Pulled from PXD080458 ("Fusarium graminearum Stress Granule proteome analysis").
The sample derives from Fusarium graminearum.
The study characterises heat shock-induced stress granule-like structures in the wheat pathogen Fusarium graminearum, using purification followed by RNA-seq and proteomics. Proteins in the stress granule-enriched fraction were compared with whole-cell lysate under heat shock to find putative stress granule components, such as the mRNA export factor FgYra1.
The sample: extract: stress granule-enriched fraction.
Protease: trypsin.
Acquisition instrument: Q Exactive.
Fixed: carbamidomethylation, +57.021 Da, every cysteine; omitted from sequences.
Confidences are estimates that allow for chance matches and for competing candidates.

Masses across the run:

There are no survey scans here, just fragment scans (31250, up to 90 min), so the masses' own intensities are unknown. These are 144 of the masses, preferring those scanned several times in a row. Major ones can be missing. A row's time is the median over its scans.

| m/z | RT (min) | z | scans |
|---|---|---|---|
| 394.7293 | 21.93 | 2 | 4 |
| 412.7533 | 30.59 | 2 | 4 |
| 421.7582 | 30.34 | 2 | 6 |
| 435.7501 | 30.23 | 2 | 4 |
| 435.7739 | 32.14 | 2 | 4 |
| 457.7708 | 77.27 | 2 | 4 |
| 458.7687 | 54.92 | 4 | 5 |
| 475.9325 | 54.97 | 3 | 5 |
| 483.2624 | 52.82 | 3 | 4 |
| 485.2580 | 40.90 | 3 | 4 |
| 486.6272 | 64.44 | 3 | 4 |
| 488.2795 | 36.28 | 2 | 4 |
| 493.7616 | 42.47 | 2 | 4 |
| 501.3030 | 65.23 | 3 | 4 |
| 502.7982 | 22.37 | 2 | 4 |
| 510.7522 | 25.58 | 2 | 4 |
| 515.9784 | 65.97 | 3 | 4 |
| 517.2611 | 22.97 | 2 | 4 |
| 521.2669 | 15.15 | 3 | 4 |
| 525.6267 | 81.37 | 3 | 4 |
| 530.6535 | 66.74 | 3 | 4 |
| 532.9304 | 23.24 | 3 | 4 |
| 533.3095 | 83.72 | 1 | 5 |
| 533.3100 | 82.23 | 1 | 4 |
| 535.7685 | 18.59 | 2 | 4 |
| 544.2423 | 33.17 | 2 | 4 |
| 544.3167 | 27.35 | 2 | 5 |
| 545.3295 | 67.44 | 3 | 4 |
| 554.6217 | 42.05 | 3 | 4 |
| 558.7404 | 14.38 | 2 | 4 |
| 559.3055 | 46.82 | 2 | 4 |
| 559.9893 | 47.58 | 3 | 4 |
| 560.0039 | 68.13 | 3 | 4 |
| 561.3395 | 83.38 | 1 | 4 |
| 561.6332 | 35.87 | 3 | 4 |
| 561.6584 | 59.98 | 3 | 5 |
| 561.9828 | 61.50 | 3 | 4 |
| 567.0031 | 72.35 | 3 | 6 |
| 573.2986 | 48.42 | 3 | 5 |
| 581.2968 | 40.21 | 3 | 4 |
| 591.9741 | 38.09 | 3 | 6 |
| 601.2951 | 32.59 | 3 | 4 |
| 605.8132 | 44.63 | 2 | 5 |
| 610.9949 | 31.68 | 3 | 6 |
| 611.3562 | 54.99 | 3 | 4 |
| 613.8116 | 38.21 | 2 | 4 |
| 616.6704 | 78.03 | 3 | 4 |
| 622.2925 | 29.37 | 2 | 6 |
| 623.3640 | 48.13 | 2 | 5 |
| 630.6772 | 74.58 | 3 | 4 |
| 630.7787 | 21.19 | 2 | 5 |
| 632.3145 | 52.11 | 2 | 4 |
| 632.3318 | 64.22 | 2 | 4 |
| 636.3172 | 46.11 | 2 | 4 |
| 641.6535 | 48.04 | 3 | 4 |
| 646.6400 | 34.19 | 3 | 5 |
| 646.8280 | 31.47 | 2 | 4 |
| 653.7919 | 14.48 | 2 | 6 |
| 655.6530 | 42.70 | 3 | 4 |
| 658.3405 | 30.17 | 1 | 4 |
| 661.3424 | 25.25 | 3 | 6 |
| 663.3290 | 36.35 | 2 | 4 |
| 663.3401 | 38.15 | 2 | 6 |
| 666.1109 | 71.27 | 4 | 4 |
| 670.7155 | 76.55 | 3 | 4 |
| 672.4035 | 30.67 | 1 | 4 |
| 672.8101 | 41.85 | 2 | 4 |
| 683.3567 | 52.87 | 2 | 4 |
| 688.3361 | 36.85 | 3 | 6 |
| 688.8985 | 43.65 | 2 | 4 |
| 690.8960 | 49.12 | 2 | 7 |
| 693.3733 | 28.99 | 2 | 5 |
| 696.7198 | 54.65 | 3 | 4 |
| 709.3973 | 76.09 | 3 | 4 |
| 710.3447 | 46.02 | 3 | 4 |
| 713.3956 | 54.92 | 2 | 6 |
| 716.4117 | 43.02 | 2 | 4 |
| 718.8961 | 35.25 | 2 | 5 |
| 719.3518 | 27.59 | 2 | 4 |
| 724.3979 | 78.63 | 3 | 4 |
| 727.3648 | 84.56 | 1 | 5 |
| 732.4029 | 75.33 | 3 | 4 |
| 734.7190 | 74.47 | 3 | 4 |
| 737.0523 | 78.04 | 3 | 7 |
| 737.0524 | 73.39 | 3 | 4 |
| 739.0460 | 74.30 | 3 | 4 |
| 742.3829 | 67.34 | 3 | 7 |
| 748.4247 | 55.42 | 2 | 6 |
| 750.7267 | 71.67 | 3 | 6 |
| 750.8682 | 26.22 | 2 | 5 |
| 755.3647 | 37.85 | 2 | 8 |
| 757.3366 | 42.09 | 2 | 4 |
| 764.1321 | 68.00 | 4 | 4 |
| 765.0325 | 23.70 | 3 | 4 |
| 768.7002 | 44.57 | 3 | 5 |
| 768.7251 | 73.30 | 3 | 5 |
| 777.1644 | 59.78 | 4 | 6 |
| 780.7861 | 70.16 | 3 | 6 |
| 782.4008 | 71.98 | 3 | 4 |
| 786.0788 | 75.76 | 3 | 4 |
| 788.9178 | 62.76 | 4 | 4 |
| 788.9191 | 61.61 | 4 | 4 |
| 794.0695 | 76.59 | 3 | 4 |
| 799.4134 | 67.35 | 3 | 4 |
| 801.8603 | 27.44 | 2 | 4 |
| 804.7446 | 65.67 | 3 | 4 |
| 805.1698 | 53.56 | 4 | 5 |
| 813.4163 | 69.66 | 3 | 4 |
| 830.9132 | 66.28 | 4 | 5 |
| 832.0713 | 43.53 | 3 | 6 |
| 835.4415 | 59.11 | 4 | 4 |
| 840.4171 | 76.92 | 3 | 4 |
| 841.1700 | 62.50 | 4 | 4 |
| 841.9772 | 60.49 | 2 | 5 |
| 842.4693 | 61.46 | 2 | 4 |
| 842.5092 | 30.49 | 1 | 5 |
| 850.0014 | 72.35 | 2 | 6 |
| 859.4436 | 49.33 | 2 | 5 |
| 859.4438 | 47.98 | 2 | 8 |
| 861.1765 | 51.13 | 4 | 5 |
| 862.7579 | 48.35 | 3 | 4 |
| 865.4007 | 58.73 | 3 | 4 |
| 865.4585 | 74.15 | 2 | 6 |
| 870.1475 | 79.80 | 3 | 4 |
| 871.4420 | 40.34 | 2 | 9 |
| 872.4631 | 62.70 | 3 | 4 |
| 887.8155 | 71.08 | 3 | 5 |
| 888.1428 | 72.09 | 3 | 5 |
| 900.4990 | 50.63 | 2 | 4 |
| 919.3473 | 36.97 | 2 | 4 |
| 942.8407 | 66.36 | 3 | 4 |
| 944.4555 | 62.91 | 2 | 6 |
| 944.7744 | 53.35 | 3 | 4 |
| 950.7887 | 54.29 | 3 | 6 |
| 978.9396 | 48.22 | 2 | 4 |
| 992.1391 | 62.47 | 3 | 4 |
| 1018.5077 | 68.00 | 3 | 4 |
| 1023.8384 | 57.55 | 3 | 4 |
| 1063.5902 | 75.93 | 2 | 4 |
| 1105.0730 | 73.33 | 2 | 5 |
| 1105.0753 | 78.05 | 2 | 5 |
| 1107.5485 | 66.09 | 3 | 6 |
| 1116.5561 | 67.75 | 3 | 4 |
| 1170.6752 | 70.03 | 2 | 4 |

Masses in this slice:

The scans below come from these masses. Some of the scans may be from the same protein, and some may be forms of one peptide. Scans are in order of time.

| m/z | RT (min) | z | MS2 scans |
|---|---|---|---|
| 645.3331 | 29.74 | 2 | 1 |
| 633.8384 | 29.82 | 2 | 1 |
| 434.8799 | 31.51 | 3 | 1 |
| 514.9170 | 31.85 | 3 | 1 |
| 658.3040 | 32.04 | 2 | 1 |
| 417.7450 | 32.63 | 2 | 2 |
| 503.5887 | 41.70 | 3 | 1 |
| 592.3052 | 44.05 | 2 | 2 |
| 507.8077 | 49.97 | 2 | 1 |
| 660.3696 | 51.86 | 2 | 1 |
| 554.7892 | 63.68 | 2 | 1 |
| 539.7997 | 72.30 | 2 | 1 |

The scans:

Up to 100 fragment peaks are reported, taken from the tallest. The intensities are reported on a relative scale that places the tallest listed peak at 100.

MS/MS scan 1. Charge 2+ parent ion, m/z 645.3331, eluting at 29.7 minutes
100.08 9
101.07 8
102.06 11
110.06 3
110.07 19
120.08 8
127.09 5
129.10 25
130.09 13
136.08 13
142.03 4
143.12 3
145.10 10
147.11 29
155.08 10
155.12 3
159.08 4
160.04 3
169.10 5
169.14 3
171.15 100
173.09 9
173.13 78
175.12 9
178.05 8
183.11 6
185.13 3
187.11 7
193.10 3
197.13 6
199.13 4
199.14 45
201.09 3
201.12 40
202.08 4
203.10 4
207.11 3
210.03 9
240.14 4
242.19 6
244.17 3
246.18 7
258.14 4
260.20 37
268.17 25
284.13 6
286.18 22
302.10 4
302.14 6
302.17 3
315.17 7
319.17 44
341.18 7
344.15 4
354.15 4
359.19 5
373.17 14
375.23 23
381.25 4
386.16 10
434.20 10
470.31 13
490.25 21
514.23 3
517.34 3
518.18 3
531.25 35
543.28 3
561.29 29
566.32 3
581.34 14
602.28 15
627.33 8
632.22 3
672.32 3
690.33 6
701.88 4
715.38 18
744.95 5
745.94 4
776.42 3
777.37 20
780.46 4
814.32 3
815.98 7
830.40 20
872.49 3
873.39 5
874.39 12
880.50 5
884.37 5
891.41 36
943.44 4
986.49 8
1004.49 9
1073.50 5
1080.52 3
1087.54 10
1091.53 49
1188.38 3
Candidate sequences: no reliable match

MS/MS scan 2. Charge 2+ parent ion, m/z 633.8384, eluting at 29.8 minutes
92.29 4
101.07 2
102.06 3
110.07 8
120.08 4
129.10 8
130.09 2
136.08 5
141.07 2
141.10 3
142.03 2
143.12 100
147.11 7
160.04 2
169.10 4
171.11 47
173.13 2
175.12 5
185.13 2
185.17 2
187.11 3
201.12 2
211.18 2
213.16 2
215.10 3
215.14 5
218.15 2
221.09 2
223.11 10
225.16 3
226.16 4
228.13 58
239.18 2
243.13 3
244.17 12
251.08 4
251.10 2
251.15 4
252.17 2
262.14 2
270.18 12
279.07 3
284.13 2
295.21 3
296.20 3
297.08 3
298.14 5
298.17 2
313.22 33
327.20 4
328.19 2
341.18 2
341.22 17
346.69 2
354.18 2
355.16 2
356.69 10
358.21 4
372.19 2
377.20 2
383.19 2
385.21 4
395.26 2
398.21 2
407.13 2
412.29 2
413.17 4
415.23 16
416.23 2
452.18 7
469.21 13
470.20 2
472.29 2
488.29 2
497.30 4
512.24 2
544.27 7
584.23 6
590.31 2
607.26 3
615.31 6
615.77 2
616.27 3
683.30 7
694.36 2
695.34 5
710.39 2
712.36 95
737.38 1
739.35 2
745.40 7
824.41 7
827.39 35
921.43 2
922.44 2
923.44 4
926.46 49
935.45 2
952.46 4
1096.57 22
Candidate sequences: {"AVGIVDPAEGNPK": "99%"}
Annotated peaks: imm(E) at 102.06 | y1-H2O at 129.10 | y1-NH3 at 130.09 | internal PA-CO at 141.10 | a2 at 143.12 | y1 at 147.11 | internal PA at 169.10 | b2 at 171.11 | internal IV-CO at 185.17 | internal VD-CO at 187.11 | internal IV at 213.16 | internal VD at 215.10 | y2-H2O at 226.16 | b3 at 228.13 | y2 at 244.17 | internal VGI at 270.18 | internal DPA at 284.13 | internal PAE at 298.14 | a4 at 313.22 | internal IVD at 328.19 | y3-NH3 at 341.18 | b4 at 341.22 | internal PAEG at 355.16 | y7++ at 356.69 | y3 at 358.21 | internal VDPA at 383.19 | internal GIVD at 385.21 | y4-NH3 at 398.21 | internal DPAE at 413.17 | y4 at 415.23 | internal PAEGN at 469.21 | y5 at 544.27 | y6 at 615.31 | y7-H2O at 694.36 | y7-NH3 at 695.34 | y7 at 712.36 | y8 at 827.39 | y9 at 926.46 | y11 at 1096.57

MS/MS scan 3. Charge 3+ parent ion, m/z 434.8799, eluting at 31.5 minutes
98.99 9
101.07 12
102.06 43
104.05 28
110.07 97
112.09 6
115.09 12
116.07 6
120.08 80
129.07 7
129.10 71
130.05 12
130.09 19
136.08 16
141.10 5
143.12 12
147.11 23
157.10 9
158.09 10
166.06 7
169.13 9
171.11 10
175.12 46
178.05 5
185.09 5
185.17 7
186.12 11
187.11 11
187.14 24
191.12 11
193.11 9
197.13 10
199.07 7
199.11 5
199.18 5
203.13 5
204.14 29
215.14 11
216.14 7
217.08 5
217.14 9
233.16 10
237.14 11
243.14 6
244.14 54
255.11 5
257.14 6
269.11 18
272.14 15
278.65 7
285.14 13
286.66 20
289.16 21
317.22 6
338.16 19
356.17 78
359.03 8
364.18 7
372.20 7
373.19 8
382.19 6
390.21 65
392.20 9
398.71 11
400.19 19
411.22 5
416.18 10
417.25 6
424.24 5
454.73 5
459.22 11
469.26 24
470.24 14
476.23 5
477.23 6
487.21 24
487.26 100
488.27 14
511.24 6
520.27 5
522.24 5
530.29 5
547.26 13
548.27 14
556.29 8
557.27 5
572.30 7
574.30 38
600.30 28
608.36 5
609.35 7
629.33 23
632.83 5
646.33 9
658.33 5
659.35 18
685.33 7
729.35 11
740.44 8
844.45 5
Candidate sequences: {"AFHMLESPTNR": "99%"}
Annotated peaks: imm(E) at 102.06 | imm(M) at 104.05 | imm(H) at 110.07 | imm(R-NH3) at 112.09 | imm(F) at 120.08 | internal SP-CO at 157.10 | y1-NH3 at 158.09 | internal PT-CO at 171.11 | y1 at 175.12 | internal SP at 185.09 | a2 at 191.12 | internal ES-H2O at 199.07 | internal PT at 199.11 | internal LE-CO at 215.14 | internal ES at 217.08 | internal LE at 243.14 | y4++ at 244.14 | internal FH-CO at 257.14 | internal HM at 269.11 | y2-NH3 at 272.14 | y5-H2O++ at 278.65 | internal FH at 285.14 | y2 at 289.16 | b3-H2O at 338.16 | b3 at 356.17 | y3-H2O at 372.20 | y3-NH3 at 373.19 | internal HML at 382.19 | y3 at 390.21 | internal FHM at 416.18 | a4 at 459.22 | y4-H2O at 469.26 | y4-NH3 at 470.24 | b4 at 487.21 | y4 at 487.26 | internal HMLE at 511.24 | y5-H2O at 556.29 | y5-NH3 at 557.27 | a5 at 572.30 | y5 at 574.30 | b5 at 600.30 | y6-H2O at 685.33 | b6 at 729.35

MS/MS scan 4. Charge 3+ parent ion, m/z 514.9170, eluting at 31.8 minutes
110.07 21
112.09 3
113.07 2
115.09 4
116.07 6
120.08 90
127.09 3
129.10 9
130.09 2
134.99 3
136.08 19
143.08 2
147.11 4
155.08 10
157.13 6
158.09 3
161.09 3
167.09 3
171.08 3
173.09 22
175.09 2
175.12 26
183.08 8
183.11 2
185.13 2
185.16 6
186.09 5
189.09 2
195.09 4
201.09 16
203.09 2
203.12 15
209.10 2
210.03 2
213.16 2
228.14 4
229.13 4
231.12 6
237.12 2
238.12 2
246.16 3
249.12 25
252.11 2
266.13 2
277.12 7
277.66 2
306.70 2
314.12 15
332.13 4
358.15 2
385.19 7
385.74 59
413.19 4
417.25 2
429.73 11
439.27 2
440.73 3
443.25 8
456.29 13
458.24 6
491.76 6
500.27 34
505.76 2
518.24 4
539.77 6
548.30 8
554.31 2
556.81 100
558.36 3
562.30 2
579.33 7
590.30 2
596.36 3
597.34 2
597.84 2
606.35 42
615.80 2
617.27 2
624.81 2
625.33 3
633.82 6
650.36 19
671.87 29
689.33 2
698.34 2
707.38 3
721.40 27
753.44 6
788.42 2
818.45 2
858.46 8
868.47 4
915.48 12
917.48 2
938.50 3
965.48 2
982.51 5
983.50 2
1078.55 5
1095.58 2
Candidate sequences: {"FESTYGHAASFVAR": "99%"}
Annotated peaks: imm(H) at 110.07 | imm(R-NH3) at 112.09 | imm(F) at 120.08 | imm(Y) at 136.08 | y1-NH3 at 158.09 | y1 at 175.12 | y2-NH3 at 229.13 | y2 at 246.16 | a2 at 249.12 | internal GHA at 266.13 | b2 at 277.12 | internal YGH at 358.15 | y8++ at 429.73 | y9++ at 458.24 | y10++ at 539.77 | y5-NH3 at 562.30 | y5 at 579.33 | y11++ at 590.30 | y12-H2O++ at 624.81 | y12++ at 633.82 | y6 at 650.36 | y13-H2O++ at 689.33 | y13++ at 698.34 | y7 at 721.40 | y8 at 858.46 | y9 at 915.48 | y10 at 1078.55

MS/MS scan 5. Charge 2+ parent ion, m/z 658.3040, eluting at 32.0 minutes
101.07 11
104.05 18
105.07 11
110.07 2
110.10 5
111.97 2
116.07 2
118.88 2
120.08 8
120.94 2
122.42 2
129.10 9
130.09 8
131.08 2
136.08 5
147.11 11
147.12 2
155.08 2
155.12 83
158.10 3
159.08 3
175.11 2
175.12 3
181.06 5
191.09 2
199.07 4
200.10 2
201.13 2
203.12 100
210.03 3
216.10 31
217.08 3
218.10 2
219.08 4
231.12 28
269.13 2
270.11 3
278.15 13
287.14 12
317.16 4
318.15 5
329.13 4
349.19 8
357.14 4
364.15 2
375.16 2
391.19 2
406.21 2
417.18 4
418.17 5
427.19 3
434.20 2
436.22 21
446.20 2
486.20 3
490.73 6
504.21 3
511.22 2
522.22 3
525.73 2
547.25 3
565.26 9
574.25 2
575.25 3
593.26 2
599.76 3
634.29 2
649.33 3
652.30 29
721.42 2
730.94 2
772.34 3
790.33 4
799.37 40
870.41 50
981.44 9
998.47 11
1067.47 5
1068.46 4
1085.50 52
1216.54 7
Candidate sequences: {"VMSQAFSESAMK": "99%"}
Annotated peaks: imm(Q) at 101.07 | imm(M) at 104.05 | imm(F) at 120.08 | y1-H2O at 129.10 | y1-NH3 at 130.09 | internal SA-CO at 131.08 | y1 at 147.11 | internal SA at 159.08 | internal MS-CO at 191.09 | internal SE-H2O at 199.07 | internal QA at 200.10 | a2 at 203.12 | internal SQ at 216.10 | internal SE at 217.08 | internal MS at 219.08 | b2 at 231.12 | internal SQA-H2O at 269.13 | y2 at 278.15 | internal SQA at 287.14 | b3 at 318.15 | y3 at 349.19 | internal FSE at 364.15 | y7-H2O++ at 391.19 | internal MSQA at 418.17 | y8-NH3++ at 427.19 | internal SQAF at 434.20 | y4 at 436.22 | b4 at 446.20 | y9-H2O++ at 490.73 | y5-H2O at 547.25 | y5 at 565.26 | y11-H2O++ at 599.76 | y6-H2O at 634.29 | y6 at 652.30 | y7 at 799.37 | y8 at 870.41 | y9-NH3 at 981.44 | y9 at 998.47 | y10-NH3 at 1068.46 | y10 at 1085.50 | y11 at 1216.54

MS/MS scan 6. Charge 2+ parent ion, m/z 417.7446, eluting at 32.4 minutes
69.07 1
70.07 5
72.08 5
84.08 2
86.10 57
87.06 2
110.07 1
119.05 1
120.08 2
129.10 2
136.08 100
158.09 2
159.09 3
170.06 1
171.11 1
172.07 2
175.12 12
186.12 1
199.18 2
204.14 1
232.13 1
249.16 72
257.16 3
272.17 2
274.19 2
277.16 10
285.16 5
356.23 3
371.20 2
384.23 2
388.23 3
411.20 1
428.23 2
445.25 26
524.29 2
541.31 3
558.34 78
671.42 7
Candidate sequences: {"YILGNVR": "99%"}
Annotated peaks: imm(V) at 72.08 | imm(L/I) at 86.10 | imm(N) at 87.06 | imm(Y) at 136.08 | y1-NH3 at 158.09 | internal LG at 171.11 | internal GN at 172.07 | y1 at 175.12 | a2 at 249.16 | y2-NH3 at 257.16 | y2 at 274.19 | b2 at 277.16 | internal LGN at 285.16 | y3-NH3 at 371.20 | internal LGNV at 384.23 | y3 at 388.23 | y4-NH3 at 428.23 | y4 at 445.25 | y5-NH3 at 541.31 | y5 at 558.34 | y6 at 671.42

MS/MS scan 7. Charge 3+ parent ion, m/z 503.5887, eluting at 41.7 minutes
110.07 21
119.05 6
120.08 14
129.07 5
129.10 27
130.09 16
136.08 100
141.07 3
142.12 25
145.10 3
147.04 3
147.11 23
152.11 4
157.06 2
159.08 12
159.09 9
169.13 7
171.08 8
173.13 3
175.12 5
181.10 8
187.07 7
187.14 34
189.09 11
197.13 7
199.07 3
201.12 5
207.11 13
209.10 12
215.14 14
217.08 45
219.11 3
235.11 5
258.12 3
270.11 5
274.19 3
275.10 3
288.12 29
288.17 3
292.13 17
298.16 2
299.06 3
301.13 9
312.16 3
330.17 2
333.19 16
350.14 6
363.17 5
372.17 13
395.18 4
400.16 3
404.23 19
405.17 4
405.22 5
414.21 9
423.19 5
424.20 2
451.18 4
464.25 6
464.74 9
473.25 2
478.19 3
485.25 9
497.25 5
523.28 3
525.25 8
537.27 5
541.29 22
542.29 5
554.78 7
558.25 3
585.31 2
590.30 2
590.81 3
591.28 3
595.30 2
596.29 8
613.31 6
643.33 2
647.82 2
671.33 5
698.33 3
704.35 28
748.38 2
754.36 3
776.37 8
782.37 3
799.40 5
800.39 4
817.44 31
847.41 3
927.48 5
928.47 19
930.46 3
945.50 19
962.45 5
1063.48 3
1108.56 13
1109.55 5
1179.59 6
Candidate sequences: {"ITDAYQLYHAWK": "99%"}
Annotated peaks: imm(H) at 110.07 | y1-H2O at 129.10 | y1-NH3 at 130.09 | imm(Y) at 136.08 | y1 at 147.11 | internal DA-CO at 159.08 | imm(W) at 159.09 | internal DA at 187.07 | a2 at 187.14 | internal TD-CO at 189.09 | b2-H2O at 197.13 | internal TD-H2O at 199.07 | internal AY-CO at 207.11 | internal HA at 209.10 | b2 at 215.14 | internal TD at 217.08 | internal AY at 235.11 | internal AW at 258.12 | internal TDA-H2O at 270.11 | internal TDA at 288.12 | internal YQ at 292.13 | internal YH at 301.13 | b3-H2O at 312.16 | b3 at 330.17 | y2 at 333.19 | internal DAY at 350.14 | internal AYQ at 363.17 | internal YHA at 372.17 | internal HAW at 395.18 | y3 at 404.23 | internal LYH at 414.21 | internal TDAY at 451.18 | y7-NH3++ at 464.74 | y7++ at 473.25 | internal DAYQ at 478.19 | internal LYHA at 485.25 | y4-H2O at 523.28 | y4 at 541.29 | y8++ at 554.78 | internal YHAW at 558.25 | y9++ at 590.30 | y9++ M+1 at 590.81 | y10++ at 647.82 | y11++ at 698.33 | y5 at 704.35 | y6 at 817.44 | y7-NH3 at 928.47 | y7 at 945.50 | y8 at 1108.56 | y9 at 1179.59

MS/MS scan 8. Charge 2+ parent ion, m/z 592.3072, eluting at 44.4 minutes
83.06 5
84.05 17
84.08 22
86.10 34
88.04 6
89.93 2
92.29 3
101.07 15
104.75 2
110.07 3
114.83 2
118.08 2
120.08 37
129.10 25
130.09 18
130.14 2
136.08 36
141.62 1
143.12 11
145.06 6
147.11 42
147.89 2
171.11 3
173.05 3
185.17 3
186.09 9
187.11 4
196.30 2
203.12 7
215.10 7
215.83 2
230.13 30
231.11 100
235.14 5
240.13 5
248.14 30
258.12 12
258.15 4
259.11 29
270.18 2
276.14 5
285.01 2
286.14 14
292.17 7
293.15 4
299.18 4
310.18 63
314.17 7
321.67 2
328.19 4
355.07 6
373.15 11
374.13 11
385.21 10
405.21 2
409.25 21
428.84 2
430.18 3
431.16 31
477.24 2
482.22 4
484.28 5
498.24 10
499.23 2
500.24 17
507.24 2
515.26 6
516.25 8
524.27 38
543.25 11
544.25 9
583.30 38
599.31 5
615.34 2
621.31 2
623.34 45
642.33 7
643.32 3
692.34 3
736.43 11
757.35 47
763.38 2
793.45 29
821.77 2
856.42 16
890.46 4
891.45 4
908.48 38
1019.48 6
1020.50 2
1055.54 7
Candidate sequences: {"QFNGLVDVYK picked at isotope +1": "90%"}
Annotated peaks: imm(Q-NH3) at 84.05 | imm(K-NH3) at 84.08 | imm(L/I) at 86.10 | imm(D) at 88.04 | a1 at 101.07 | imm(F) at 120.08 | y1-H2O at 129.10 | y1-NH3 at 130.09 | imm(Y) at 136.08 | internal GL-CO at 143.12 | y1 at 147.11 | internal GL at 171.11 | internal VD-CO at 187.11 | internal VD at 215.10 | a2 at 248.14 | b2-H2O at 258.12 | b2-NH3 at 259.11 | internal GLV at 270.18 | b2 at 276.14 | y2-H2O at 292.17 | y2-NH3 at 293.15 | y2 at 310.18 | internal VDV at 314.17 | internal LVD at 328.19 | b3-NH3 at 373.15 | internal GLVD at 385.21 | y3 at 409.25 | b4-NH3 at 430.18 | internal VDVY at 477.24 | y4 at 524.27 | b5-NH3 at 543.25 | precursor-NH3++ at 583.30 | y5 at 623.34 | b6-NH3 at 642.33 | y6 at 736.43 | b7-NH3 at 757.35 | y7 at 793.45 | b8-NH3 at 856.42 | y8-NH3 at 890.46 | b9-NH3 at 1019.48

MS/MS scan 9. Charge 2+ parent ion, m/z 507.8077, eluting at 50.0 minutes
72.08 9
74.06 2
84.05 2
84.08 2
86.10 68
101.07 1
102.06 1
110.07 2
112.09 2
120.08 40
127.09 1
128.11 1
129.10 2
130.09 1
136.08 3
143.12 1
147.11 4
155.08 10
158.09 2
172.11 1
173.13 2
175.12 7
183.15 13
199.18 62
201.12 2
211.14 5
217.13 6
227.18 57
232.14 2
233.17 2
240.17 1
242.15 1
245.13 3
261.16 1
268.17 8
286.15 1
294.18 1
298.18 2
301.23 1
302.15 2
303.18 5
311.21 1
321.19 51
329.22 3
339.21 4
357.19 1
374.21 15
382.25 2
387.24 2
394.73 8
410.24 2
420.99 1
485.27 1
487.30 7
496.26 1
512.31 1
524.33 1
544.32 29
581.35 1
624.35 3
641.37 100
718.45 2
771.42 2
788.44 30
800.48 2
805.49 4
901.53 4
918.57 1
Candidate sequences: {"ILFPGLAAGR": "99%"}
Annotated peaks: imm(L/I) at 86.10 | imm(R-NH3) at 112.09 | imm(F) at 120.08 | internal PG-CO at 127.09 | internal PG at 155.08 | y1-NH3 at 158.09 | y1 at 175.12 | a2 at 199.18 | internal FP-CO at 217.13 | b2 at 227.18 | y2 at 232.14 | internal LF-CO at 233.17 | internal GLA at 242.15 | internal FP at 245.13 | internal LF at 261.16 | internal PGL at 268.17 | y3-NH3 at 286.15 | internal FPG at 302.15 | y3 at 303.18 | y7++ at 321.19 | internal PGLA at 339.21 | y4-NH3 at 357.19 | y4 at 374.21 | y8++ at 394.73 | internal PGLAA at 410.24 | y5 at 487.30 | y6 at 544.32 | y7-NH3 at 624.35 | y7 at 641.37 | y8-NH3 at 771.42 | y8 at 788.44 | y9 at 901.53
Likely also present: PISPILTFK, 2+, precursor 508.31. Ions: y1 at 147.11 | b2 at 211.14 | y2 at 294.18 | b3 at 298.18 | y6 at 718.45 | y7 at 805.49 | y8 at 918.57

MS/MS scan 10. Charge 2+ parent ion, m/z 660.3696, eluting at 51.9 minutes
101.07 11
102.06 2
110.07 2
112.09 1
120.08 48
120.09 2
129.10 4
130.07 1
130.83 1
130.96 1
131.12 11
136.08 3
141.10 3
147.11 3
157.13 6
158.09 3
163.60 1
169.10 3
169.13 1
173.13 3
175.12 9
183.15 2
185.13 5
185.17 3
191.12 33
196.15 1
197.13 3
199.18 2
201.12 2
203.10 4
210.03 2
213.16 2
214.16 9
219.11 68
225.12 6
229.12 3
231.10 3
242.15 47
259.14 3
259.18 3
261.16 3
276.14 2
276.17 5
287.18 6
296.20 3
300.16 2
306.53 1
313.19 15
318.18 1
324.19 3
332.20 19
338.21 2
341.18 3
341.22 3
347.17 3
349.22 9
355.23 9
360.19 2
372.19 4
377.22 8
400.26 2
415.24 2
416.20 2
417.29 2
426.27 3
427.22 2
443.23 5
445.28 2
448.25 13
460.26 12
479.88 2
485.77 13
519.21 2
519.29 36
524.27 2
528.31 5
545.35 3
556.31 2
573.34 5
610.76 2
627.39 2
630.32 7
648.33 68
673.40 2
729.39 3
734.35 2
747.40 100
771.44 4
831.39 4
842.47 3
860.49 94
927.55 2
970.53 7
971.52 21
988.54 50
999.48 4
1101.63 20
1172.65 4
Candidate sequences: {"FALQLVEAATTR": "99%"}
Annotated peaks: imm(Q) at 101.07 | imm(E) at 102.06 | imm(R-NH3) at 112.09 | imm(F) at 120.08 | internal AL-CO at 157.13 | y1-NH3 at 158.09 | y1 at 175.12 | internal AL at 185.13 | internal LV-CO at 185.17 | a2 at 191.12 | internal VE-CO at 201.12 | internal TT at 203.10 | internal LV at 213.16 | internal LQ-CO at 214.16 | b2 at 219.11 | internal VE at 229.12 | internal LQ at 242.15 | y2-NH3 at 259.14 | y2 at 276.17 | internal VEA at 300.16 | internal ALQ at 313.19 | b3 at 332.20 | internal QLV at 341.22 | internal LQL at 355.23 | y3-NH3 at 360.19 | y3 at 377.22 | internal ALQL at 426.27 | b4-NH3 at 443.23 | y4 at 448.25 | b4 at 460.26 | y9-H2O++ at 485.77 | y5 at 519.29 | a5 at 545.35 | b5-NH3 at 556.31 | b5 at 573.34 | y6-H2O at 630.32 | y6 at 648.33 | y7-H2O at 729.39 | y7 at 747.40 | y8-H2O at 842.47 | y8 at 860.49 | y9-H2O at 970.53 | y9-NH3 at 971.52 | y9 at 988.54 | y10 at 1101.63

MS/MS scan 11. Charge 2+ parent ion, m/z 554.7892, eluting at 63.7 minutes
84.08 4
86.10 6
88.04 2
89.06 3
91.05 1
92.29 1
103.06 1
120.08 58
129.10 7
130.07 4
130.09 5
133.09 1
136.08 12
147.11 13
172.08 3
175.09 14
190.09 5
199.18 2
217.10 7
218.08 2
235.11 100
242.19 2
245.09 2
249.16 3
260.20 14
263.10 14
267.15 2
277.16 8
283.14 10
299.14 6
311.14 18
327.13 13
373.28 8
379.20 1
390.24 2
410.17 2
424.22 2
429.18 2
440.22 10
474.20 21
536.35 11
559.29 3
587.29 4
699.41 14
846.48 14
Candidate sequences: {"DFFYYLLK": "99%"}
Annotated peaks: imm(K-NH3) at 84.08 | imm(L/I) at 86.10 | a1 at 88.04 | imm(F) at 120.08 | y1-H2O at 129.10 | y1-NH3 at 130.09 | imm(Y) at 136.08 | y1 at 147.11 | a2 at 235.11 | y2-H2O at 242.19 | b2-H2O at 245.09 | internal YL-CO at 249.16 | y2 at 260.20 | b2 at 263.10 | internal YL at 277.16 | internal FY-CO at 283.14 | internal YY-CO at 299.14 | internal FY at 311.14 | internal YY at 327.13 | y3 at 373.28 | internal YLL at 390.24 | b3 at 410.17 | internal YYL at 440.22 | internal FYY at 474.20 | y4 at 536.35 | internal FYYL at 587.29 | y5 at 699.41 | y6 at 846.48

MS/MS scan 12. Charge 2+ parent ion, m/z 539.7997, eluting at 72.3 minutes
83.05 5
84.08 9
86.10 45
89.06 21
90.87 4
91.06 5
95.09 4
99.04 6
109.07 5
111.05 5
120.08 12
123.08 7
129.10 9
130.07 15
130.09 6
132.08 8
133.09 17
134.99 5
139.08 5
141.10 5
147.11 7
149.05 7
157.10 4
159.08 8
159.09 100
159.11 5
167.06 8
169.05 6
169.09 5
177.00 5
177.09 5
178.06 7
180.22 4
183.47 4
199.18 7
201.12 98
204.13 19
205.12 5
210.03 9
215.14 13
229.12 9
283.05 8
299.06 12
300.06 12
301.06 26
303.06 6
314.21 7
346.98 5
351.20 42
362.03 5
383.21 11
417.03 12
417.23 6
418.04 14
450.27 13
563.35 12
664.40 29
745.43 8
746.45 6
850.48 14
Candidate sequences: {"DLWTLVFGK": "99%"}
Annotated peaks: imm(K-NH3) at 84.08 | imm(L/I) at 86.10 | imm(F) at 120.08 | y1-H2O at 129.10 | y1-NH3 at 130.09 | y1 at 147.11 | imm(W) at 159.09 | a2 at 201.12 | y2 at 204.13 | internal TL at 215.14 | b2 at 229.12 | internal TLV at 314.21 | y3 at 351.20 | y7-NH3++ at 417.23 | y4 at 450.27 | y5 at 563.35 | y6 at 664.40 | y7 at 850.48

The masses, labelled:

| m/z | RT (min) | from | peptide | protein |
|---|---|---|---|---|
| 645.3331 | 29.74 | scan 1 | unassigned | - |
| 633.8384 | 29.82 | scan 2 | AVGIVDPAEGNPK | C3H1-type domain-containing protein (A0A4E9E040) |
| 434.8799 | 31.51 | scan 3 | AFHMLESPTNR | C3H1-type domain-containing protein (A0A4E9E040) |
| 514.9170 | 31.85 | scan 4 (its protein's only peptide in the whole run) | FESTYGHAASFVAR | Galactokinase (A0A2H3GME5) (rests on one peptide) |
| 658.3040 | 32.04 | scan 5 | VMSQAFSESAMK | C3H1-type domain-containing protein (A0A4E9E040) |
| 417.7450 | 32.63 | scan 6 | YILGNVR | C3H1-type domain-containing protein (A0A4E9E040) |
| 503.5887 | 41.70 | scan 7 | ITDAYQLYHAWK | C3H1-type domain-containing protein (A0A4E9E040) |
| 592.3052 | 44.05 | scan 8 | QFNGLVDVYK picked at isotope +1 | ADP/ATP translocase (A0A2H3FKN8) |
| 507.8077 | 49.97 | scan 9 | ILFPGLAAGR | C3H1-type domain-containing protein (A0A4E9E040) |
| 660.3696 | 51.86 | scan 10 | FALQLVEAATTR | C3H1-type domain-containing protein (A0A4E9E040) |
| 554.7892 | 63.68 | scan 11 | DFFYYLLK | C3H1-type domain-containing protein (A0A4E9E040) |
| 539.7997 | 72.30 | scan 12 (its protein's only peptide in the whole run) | DLWTLVFGK | Trafficking protein particle complex subunit 6B (A0A4E9EI28) (rests on one peptide) |

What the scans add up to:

- Scans 2, 3, 5, 6, 7, 9, 10 and 11: 8 peptides of C3H1-type domain-containing protein (FUG_LOCUS356030, A0A4E9E040, Gibberella zeae). These scans cover residues 47-58, 132-143, 148-154, 199-221, 239-248, 273-280 and 483-495 of its 1161 residues.